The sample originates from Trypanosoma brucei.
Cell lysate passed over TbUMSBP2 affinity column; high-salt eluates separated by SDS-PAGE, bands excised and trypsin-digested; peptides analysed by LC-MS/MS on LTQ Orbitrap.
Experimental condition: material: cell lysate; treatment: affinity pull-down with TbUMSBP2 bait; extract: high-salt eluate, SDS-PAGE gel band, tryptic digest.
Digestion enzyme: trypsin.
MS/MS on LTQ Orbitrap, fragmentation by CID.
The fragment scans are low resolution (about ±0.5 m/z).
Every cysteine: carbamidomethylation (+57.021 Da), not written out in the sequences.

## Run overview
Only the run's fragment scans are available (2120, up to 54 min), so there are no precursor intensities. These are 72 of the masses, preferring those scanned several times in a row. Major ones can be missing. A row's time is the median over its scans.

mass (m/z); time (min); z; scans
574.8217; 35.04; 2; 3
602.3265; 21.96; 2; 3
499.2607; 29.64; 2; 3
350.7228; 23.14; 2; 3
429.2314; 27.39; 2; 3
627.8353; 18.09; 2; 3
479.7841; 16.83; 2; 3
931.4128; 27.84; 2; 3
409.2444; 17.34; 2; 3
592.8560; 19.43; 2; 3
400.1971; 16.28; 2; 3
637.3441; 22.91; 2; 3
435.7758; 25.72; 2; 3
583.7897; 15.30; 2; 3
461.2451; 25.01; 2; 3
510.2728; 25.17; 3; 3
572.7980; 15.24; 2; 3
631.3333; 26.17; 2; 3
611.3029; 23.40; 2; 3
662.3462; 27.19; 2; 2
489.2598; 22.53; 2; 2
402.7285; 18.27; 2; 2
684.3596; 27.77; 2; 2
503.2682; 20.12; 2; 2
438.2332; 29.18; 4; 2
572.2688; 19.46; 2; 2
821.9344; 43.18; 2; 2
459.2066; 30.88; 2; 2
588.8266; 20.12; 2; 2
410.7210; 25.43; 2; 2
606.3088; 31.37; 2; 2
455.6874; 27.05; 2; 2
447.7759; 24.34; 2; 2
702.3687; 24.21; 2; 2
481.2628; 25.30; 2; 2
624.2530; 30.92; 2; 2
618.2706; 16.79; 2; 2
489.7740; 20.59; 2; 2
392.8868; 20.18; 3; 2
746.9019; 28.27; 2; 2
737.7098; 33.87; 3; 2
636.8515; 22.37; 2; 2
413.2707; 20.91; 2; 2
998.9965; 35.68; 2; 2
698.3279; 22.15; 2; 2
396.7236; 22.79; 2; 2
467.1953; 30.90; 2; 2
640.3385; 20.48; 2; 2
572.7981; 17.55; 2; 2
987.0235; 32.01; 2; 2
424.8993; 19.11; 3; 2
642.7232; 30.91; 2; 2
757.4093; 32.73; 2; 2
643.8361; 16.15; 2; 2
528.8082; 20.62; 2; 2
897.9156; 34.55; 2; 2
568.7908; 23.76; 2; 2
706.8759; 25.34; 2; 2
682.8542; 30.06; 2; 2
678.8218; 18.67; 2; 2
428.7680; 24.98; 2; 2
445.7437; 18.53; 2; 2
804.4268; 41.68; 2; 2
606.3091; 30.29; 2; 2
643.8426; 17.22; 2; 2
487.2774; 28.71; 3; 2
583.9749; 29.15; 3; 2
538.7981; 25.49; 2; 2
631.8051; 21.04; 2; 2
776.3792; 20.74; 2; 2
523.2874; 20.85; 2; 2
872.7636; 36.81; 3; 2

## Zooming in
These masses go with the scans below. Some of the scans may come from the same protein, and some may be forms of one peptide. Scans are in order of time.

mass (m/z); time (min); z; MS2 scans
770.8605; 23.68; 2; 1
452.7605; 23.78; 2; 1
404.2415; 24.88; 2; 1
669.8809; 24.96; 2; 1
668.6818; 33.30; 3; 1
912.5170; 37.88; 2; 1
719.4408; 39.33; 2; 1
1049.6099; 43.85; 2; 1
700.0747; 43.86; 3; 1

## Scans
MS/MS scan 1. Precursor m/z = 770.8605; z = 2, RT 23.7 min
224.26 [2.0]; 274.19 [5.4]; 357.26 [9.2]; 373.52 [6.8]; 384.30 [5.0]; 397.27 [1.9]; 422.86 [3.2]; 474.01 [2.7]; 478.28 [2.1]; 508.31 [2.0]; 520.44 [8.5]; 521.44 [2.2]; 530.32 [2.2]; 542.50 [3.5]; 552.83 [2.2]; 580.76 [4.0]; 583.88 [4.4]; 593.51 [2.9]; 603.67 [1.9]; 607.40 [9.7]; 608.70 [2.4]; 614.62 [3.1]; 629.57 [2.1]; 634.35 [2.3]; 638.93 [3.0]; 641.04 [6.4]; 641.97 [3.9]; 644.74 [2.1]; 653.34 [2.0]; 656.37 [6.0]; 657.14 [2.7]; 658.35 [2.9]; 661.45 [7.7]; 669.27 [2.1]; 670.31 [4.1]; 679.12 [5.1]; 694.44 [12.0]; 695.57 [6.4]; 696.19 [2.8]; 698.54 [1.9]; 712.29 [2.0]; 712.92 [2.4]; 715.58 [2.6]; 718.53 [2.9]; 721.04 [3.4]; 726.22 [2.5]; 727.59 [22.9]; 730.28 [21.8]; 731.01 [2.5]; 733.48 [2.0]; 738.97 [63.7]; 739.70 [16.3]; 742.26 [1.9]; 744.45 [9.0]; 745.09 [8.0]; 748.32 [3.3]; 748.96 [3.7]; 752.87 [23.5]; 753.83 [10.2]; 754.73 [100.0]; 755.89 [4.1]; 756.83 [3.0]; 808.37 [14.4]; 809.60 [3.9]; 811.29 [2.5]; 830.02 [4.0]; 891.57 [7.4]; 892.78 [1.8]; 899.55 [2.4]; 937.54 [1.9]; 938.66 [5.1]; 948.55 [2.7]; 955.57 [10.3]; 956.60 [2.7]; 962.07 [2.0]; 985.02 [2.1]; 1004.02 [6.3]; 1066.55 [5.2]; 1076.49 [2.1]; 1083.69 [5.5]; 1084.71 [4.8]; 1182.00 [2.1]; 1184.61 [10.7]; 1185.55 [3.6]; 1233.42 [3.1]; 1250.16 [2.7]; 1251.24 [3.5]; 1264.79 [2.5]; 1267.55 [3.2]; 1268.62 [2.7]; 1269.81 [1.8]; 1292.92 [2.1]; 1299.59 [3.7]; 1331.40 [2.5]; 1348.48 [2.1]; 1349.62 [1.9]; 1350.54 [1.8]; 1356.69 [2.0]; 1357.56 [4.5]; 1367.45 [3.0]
Ions assigned: 274.19 is y2 +VR | 520.44 is y4 +FV | 607.40 is y5 +S | 694.44 is y6 +S | 808.37 is y7 +N | 955.57 is y8 +M[+15.9949] | 1083.69 is y9 +Q | 1184.61 is y10 +T | 1299.59 is y11 +D | 727.59 is y13²⁺ +PG | 357.26 is b4 | 733.48 is b7 +TQM[+15.9949] | 1267.55 is b12 | 937.54 is y8-H2O | 1066.55 is y9-NH3 | 224.26 is b3-H2O | 521.44 is y4 iso1 | 695.57 is y6 iso1 | 956.60 is y8 iso1 | 1084.71 is y9 iso1 | 1185.55 is y10 iso1 | 1268.62 is b12 iso1
Candidate: SPGDTQM[+15.9949]NSSFVVR 99%
Protein: RRM domain-containing protein (Tb11.02.4460, Q385A8)

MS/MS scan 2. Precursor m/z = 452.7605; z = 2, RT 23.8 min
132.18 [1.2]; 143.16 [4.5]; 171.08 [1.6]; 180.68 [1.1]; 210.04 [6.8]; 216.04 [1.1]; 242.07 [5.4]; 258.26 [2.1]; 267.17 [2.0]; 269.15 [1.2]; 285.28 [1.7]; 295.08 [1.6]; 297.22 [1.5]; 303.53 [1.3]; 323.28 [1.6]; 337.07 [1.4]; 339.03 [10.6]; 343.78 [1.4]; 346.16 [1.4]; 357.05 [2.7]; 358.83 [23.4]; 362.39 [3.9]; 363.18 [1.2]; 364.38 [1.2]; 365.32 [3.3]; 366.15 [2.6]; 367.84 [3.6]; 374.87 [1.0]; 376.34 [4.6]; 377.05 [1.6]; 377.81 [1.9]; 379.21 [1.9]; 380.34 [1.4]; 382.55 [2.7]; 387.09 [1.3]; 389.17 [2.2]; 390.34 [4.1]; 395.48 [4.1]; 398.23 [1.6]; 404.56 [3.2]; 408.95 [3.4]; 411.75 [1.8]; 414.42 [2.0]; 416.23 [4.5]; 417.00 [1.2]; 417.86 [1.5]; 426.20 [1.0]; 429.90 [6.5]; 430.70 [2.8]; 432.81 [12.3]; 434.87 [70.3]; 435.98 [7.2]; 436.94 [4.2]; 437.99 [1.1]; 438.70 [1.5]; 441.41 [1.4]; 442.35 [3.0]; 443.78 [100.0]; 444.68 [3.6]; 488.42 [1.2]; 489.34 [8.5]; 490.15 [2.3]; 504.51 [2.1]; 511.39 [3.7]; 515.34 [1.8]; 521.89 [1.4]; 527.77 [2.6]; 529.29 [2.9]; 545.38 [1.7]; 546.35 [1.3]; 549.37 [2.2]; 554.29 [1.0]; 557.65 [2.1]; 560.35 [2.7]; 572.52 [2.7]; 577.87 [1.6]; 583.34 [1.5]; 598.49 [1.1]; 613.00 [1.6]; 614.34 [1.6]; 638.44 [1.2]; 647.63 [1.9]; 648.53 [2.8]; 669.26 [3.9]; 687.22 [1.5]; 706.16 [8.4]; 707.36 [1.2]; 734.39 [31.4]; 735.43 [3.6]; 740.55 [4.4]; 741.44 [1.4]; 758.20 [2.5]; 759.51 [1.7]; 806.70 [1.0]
Ions assigned: 376.34 is y4 | 489.34 is y5 +L | 560.35 is y6 +A | 734.39 is y8 +SS | 258.26 is b3 +GLS | 416.23 is b5 +SA | 529.29 is b6 +L | 358.83 is y8-H2O²⁺ | 511.39 is b6-H2O | 740.55 is b9-H2O | 143.16 is a2 | 443.78 is parent-H2O²⁺ | 490.15 is y5 iso1 | 735.43 is y8 iso1 | 741.44 is b9-H2O iso1
Candidate: GLSSALSAAK 99%
Protein: Malate dehydrogenase (Tb11.01.3040, Q383F3)

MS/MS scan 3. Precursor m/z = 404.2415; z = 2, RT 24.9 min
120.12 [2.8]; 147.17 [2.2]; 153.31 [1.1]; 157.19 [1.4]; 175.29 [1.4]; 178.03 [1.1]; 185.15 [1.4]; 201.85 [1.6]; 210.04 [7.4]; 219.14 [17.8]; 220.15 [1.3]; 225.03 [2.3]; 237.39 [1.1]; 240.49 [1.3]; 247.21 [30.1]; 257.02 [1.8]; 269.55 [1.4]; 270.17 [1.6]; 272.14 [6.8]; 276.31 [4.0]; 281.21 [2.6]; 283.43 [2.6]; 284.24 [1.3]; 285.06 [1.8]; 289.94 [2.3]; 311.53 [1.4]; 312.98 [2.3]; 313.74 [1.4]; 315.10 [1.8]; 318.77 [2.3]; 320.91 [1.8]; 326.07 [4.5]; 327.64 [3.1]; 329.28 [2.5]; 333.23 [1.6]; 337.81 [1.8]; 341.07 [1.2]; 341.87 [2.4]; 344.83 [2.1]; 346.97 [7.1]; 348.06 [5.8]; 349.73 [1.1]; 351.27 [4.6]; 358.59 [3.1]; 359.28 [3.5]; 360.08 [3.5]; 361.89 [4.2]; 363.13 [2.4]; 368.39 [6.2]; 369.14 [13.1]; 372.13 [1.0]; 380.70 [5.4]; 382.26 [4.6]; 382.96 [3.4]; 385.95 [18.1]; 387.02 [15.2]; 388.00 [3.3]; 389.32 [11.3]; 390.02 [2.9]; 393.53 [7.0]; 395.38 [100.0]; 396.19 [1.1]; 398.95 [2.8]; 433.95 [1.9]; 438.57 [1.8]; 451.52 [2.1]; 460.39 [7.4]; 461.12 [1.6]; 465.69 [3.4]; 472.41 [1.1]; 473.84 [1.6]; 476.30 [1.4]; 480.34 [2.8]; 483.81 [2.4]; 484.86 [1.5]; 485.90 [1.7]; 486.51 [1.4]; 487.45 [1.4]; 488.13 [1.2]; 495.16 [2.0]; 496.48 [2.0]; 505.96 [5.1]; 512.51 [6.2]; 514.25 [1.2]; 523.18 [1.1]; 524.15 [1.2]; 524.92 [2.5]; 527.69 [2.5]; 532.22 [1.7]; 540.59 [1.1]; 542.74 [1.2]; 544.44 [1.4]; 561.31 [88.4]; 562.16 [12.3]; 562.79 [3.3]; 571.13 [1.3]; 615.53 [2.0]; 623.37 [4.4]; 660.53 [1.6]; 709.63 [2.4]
Ions assigned: 276.31 is y2 +TR | 389.32 is y3 +L | 460.39 is y4 +A | 561.31 is y5 +T | 247.21 is b2 +FV | 219.14 is a2 | 395.38 is parent-H2O²⁺ | 562.16 is y5 iso1
Candidate: FVTALTR 99%
Protein: Malate dehydrogenase (Tb11.01.3040, Q383F3)

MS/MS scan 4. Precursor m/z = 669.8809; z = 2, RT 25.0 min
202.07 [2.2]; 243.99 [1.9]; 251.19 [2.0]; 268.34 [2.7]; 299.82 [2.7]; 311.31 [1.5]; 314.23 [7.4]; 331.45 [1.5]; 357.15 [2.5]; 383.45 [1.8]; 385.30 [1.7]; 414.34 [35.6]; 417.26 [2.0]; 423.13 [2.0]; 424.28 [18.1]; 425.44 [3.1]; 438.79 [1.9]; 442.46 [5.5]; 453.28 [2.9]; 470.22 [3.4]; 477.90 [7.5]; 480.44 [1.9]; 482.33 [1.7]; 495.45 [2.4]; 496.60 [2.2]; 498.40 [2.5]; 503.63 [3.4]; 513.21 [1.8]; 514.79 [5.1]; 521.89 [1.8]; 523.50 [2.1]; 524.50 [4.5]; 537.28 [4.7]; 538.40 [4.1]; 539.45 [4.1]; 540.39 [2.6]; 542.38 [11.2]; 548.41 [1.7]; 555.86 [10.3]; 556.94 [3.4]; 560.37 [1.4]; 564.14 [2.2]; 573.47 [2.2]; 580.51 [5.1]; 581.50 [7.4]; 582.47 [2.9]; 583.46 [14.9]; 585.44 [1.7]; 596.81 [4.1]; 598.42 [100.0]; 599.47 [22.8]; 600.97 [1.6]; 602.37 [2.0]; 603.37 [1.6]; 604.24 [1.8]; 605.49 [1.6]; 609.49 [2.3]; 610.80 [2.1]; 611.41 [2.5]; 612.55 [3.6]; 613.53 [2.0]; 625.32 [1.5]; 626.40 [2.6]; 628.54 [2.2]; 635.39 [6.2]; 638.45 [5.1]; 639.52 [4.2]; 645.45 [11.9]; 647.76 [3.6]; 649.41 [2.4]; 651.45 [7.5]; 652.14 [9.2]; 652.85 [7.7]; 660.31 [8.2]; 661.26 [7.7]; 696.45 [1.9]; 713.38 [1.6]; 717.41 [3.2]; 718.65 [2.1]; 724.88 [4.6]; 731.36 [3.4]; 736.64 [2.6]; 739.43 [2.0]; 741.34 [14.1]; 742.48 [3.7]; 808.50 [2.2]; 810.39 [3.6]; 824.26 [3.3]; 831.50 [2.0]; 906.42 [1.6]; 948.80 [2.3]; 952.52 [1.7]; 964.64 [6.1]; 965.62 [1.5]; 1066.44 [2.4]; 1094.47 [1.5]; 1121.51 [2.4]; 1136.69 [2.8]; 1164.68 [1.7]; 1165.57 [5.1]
Ions assigned: 598.42 is y5 | 542.38 is y9²⁺ | 498.40 is b5 | 626.40 is b6 +Q | 741.34 is b7 +D | 314.23 is y2-NH3 | 470.22 is a5 | 599.47 is y5 iso1 | 742.48 is b7 iso1
Candidate: ALAELQDPAVRR 85%
Protein: RRM domain-containing protein (Tb11.02.4460, Q385A8)

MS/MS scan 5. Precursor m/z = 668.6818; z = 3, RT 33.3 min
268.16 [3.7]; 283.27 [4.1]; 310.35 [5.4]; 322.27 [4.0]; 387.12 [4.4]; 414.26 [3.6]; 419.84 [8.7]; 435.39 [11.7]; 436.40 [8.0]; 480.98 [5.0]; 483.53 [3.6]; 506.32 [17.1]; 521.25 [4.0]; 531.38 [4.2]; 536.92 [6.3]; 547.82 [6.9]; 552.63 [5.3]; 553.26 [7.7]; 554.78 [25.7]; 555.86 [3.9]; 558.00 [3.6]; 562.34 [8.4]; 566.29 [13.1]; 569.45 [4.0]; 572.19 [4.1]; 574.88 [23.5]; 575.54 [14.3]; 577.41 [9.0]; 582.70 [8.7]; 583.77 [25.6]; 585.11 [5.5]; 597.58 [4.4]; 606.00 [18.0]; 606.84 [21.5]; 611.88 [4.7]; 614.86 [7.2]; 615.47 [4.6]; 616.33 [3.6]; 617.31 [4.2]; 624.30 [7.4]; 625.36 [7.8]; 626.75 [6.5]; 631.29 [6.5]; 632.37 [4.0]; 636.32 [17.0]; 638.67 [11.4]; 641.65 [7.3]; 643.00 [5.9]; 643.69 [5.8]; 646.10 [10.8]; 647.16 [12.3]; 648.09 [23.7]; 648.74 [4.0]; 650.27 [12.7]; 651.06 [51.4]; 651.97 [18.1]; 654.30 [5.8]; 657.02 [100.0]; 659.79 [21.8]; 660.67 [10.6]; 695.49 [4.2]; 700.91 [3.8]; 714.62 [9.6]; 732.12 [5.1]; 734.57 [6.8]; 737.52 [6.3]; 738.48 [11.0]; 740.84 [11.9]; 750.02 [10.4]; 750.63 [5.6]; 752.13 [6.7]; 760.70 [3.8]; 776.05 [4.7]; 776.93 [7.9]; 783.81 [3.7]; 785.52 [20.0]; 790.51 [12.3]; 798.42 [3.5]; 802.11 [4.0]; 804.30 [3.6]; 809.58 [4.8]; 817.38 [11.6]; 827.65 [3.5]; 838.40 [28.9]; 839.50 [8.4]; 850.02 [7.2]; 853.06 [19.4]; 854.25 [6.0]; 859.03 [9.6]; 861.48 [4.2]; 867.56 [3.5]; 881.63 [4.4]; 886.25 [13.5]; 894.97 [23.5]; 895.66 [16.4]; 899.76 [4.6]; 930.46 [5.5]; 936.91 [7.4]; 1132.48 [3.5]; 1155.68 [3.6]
Ions assigned: 435.39 is y3 +FLR | 506.32 is y4 +A | 577.41 is y5 +A | 737.52 is y6 +C | 838.40 is y7 +T | 894.97 is y16²⁺ | 583.77 is b11²⁺ | 714.62 is b13²⁺ +TC | 750.02 is b14²⁺ +A | 785.52 is b15²⁺ +A | 859.03 is b16²⁺ +F | 740.84 is b14-H2O²⁺ | 839.50 is y7 iso1
Candidate: NTGDLKEPPTITCAAFLR 99%
Protein: RRM domain-containing protein (Tb11.02.4460, Q385A8)

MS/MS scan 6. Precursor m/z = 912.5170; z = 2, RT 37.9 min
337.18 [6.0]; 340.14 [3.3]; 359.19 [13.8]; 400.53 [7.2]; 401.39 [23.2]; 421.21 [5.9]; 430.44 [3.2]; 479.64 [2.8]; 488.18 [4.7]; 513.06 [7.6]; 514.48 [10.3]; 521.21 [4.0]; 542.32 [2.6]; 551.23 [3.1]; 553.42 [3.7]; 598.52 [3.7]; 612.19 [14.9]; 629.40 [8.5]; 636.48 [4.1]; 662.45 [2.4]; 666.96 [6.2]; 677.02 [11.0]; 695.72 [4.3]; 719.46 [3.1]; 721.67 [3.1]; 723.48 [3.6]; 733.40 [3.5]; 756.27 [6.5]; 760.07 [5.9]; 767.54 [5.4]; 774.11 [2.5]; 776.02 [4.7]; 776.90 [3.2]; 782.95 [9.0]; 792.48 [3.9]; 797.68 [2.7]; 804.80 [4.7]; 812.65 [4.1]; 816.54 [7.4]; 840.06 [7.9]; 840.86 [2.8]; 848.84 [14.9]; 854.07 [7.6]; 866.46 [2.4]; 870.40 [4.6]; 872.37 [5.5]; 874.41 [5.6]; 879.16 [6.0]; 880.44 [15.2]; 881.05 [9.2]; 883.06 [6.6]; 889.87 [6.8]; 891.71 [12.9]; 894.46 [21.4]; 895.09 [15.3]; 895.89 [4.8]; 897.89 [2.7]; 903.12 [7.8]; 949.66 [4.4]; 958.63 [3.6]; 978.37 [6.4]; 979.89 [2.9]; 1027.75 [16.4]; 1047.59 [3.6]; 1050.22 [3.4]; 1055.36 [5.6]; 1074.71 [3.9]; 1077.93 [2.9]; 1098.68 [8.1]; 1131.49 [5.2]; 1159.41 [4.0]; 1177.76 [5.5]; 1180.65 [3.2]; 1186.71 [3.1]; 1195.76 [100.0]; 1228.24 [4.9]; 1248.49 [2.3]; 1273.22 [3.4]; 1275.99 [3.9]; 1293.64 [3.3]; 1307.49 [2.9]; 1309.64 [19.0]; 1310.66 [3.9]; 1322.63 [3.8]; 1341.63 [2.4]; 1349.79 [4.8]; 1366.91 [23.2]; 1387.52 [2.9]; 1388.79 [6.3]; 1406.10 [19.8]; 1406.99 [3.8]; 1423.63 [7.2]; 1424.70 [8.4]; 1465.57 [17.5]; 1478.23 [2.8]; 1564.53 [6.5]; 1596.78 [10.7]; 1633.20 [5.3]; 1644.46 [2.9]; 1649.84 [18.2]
Ions assigned: 401.39 is y3 +LLR | 514.48 is y4 +I | 812.65 is y7 +NAL | 1027.75 is y9 +NT | 1098.68 is y10 +A | 1195.76 is y11 +P | 1309.64 is y12 +N | 1366.91 is y13 +G | 782.95 is y15²⁺ +VV | 359.19 is b3 +VCV | 629.40 is b6 +VGN | 1649.84 is b16 | 1177.76 is y11-H2O | 1349.79 is y13-NH3 | 612.19 is b6-NH3 | 894.46 is b9-NH3 | 1180.65 is b12-NH3 | 1293.64 is b13-NH3
Candidate: VCVVGNPANTNALILLR 99%
Protein: Malate dehydrogenase (Tb11.01.3040, Q383F3)

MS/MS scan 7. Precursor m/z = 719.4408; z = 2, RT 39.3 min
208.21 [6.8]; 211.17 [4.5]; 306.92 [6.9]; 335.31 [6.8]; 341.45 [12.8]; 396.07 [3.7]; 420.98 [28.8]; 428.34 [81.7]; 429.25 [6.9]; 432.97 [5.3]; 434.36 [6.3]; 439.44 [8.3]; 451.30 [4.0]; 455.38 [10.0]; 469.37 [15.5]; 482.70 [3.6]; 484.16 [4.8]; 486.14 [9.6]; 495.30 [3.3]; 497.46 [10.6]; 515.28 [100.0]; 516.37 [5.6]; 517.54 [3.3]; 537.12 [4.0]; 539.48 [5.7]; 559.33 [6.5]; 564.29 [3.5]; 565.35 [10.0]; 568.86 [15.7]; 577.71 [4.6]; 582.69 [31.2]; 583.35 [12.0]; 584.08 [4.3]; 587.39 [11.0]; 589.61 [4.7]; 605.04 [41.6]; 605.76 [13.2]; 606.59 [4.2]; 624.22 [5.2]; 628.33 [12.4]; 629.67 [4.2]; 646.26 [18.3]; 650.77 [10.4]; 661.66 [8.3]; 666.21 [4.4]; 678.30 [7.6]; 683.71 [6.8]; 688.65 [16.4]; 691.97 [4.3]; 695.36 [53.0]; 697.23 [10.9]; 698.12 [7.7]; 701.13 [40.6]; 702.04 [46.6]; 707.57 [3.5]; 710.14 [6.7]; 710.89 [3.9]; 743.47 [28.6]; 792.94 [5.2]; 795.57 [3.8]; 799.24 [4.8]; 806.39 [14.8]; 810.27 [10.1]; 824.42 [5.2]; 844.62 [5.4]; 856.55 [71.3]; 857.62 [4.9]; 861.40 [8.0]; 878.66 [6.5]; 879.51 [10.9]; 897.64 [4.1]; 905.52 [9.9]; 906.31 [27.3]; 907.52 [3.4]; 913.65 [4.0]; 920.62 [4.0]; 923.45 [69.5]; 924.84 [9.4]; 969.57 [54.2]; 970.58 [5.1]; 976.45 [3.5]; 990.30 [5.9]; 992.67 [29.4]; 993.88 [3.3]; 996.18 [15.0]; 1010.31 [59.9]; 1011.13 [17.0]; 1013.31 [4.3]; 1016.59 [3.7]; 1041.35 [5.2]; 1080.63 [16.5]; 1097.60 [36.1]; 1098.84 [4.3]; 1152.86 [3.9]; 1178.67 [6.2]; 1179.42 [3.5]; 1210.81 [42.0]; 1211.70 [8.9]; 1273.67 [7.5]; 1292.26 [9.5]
Ions assigned: 428.34 is y4 | 515.28 is y5 +S | 628.33 is y6 +I | 743.47 is y7 +D | 856.55 is y8 +L | 969.57 is y9 +L | 1097.60 is y10 +Q | 1210.81 is y11 +L | 605.76 is y11²⁺ | 341.45 is b3 +VQL | 469.37 is b4 +Q | 695.36 is b6 +LL | 810.27 is b7 +D | 923.45 is b8 +I | 1178.67 is b11 +SPA | 1080.63 is y10-NH3 | 211.17 is b2-NH3 | 451.30 is b4-H2O | 564.29 is b5-H2O | 565.35 is b5-NH3 | 905.52 is b8-H2O | 992.67 is b9-H2O | 1273.67 is b12-H2O | 429.25 is y4 iso1 | 516.37 is y5 iso1 | 857.62 is y8 iso1 | 970.58 is y9 iso1 | 1211.70 is y11 iso1
Candidate: VQLQLLDISPALK 99%
Protein: Malate dehydrogenase (Tb11.01.3040, Q383F3)

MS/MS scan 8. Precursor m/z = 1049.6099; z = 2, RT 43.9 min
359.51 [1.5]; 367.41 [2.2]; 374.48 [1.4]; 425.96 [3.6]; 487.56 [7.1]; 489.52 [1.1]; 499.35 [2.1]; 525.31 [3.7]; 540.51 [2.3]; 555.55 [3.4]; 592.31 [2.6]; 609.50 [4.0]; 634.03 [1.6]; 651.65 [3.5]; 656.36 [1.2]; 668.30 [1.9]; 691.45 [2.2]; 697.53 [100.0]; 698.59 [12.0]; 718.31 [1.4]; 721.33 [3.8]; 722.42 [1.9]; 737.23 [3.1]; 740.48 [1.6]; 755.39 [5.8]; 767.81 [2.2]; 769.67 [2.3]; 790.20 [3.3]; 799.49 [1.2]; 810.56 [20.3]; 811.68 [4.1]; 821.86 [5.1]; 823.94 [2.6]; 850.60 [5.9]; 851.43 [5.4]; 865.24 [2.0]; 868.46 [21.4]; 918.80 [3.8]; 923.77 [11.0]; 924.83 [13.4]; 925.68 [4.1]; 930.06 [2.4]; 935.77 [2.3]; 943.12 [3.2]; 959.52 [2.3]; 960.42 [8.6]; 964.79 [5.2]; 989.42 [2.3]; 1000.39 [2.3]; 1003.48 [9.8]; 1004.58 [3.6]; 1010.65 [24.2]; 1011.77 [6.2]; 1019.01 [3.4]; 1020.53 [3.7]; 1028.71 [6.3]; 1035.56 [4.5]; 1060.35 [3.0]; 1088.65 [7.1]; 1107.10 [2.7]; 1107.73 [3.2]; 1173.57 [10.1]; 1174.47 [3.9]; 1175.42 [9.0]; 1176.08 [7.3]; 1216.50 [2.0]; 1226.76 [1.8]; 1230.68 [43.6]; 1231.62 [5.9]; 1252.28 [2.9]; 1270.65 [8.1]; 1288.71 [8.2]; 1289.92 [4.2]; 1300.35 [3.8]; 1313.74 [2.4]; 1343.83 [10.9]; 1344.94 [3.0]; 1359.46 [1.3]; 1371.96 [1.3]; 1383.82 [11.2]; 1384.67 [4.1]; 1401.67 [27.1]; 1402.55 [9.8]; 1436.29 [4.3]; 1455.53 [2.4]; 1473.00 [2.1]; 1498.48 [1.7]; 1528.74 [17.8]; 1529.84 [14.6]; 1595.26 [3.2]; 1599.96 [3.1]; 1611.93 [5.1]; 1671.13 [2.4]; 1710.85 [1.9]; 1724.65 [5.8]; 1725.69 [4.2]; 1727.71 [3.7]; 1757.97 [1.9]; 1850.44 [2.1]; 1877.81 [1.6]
Ions assigned: 697.53 is y7 | 810.56 is y8 +L | 923.77 is y9 +L | 1010.65 is y10 +S | 1173.57 is y11 +Y | 1230.68 is y12 +G | 1343.83 is y13 +I | 1528.74 is y15 +GQ | 1599.96 is y16 +A | 1671.13 is y17 +A | 964.79 is y20²⁺ +VTG | 499.35 is b6 | 755.39 is b9 +AGQ | 868.46 is b10 +I | 1088.65 is b12 +GY | 1175.42 is b13 +S | 1288.71 is b14 +L | 1401.67 is b15 +L | 1611.93 is b17 +PL | 609.50 is b8-H2O | 850.60 is b10-H2O | 1270.65 is b14-H2O | 1383.82 is b15-H2O | 698.59 is y7 iso1 | 811.68 is y8 iso1 | 1011.77 is y10 iso1 | 1174.47 is y11 iso1 | 1231.62 is y12 iso1 | 1344.94 is y13 iso1 | 1402.55 is b15 iso1 | 1529.84 is y15 iso1
Candidate: VAVTGAAGQIGYSLLPLIAAGR 99%
Protein: Malate dehydrogenase (Tb11.01.3040, Q383F3)

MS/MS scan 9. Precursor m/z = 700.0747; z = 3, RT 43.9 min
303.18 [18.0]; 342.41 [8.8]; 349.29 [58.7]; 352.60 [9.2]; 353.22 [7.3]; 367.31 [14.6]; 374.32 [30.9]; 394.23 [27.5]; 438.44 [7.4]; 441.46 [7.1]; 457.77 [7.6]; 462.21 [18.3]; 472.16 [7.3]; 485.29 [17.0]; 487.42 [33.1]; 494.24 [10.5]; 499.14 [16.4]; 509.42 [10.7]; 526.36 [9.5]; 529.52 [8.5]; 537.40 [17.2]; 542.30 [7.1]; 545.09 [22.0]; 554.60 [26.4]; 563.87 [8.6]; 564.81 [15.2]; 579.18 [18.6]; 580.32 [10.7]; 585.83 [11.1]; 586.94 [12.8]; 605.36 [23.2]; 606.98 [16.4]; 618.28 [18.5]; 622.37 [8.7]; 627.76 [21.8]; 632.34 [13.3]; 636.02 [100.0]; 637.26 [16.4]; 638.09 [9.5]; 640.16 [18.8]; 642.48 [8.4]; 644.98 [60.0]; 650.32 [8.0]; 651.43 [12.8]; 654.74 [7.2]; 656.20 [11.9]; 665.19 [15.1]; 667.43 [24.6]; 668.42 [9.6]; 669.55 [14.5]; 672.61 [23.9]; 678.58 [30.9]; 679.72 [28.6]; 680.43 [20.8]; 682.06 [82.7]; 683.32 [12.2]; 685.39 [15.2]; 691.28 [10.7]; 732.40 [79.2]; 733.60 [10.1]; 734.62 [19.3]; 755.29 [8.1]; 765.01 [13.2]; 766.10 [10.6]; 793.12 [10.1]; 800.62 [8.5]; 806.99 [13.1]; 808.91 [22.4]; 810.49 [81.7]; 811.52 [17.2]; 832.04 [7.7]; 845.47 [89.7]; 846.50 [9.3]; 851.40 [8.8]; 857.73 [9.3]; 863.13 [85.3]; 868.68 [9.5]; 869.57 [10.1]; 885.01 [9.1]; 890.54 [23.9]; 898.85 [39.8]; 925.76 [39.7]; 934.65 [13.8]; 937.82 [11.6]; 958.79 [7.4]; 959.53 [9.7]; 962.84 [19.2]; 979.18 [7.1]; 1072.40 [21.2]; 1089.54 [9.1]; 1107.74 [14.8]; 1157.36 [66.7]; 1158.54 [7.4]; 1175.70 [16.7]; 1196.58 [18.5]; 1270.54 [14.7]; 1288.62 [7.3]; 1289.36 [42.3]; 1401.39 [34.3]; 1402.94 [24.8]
The same neutral mass as scan 8, in a different charge state and at about the same time. Shared peaks include scan 8's b10, b13, b14 and y8.
Ions assigned: 303.18 is y3 +AGR | 374.32 is y4 +A | 487.42 is y5 +I | 349.29 is y7²⁺ +PL | 810.49 is y8 +L | 672.61 is y13²⁺ | 765.01 is y15²⁺ +GQ | 800.62 is y16²⁺ +A | 868.68 is b10 | 545.09 is b12²⁺ +GY | 1175.70 is b13 +S | 1288.62 is b14 +L | 644.98 is b14²⁺ | 863.13 is b18²⁺ | 898.85 is b19²⁺ +A | 962.84 is b21²⁺ +AG | 353.22 is b4-H2O | 636.02 is b14-H2O²⁺ | 542.30 is a7 | 811.52 is y8 iso1
Candidate: VAVTGAAGQIGYSLLPLIAAGR 99%
Protein: Malate dehydrogenase (Tb11.01.3040, Q383F3)

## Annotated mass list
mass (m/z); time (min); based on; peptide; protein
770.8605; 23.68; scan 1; SPGDTQM[+15.9949]NSSFVVR; RRM domain-containing protein (Q385A8)
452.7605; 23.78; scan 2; GLSSALSAAK; Malate dehydrogenase (Q383F3)
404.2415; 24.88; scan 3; FVTALTR; Malate dehydrogenase (Q383F3)
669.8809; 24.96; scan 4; ALAELQDPAVRR; RRM domain-containing protein (Q385A8)
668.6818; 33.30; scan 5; NTGDLKEPPTITCAAFLR; RRM domain-containing protein (Q385A8)
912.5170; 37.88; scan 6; VCVVGNPANTNALILLR; Malate dehydrogenase (Q383F3)
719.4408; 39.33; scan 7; VQLQLLDISPALK; Malate dehydrogenase (Q383F3)
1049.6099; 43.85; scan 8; VAVTGAAGQIGYSLLPLIAAGR; Malate dehydrogenase (Q383F3)
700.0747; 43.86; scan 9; VAVTGAAGQIGYSLLPLIAAGR; Malate dehydrogenase (Q383F3)

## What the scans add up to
- Scans 1, 4 and 5: 3 peptides of RRM domain-containing protein (Tb11.02.4460, Q385A8). These scans cover residues 68-85, 171-184 and 251-262 of its 394 residues.
- Scans 2, 3, 6, 7, 8 and 9: 5 peptides of Malate dehydrogenase (Tb11.01.3040, Q383F3). These scans cover residues 8-29, 37-49, 127-143, 153-159 and 237-246 of its 328 residues.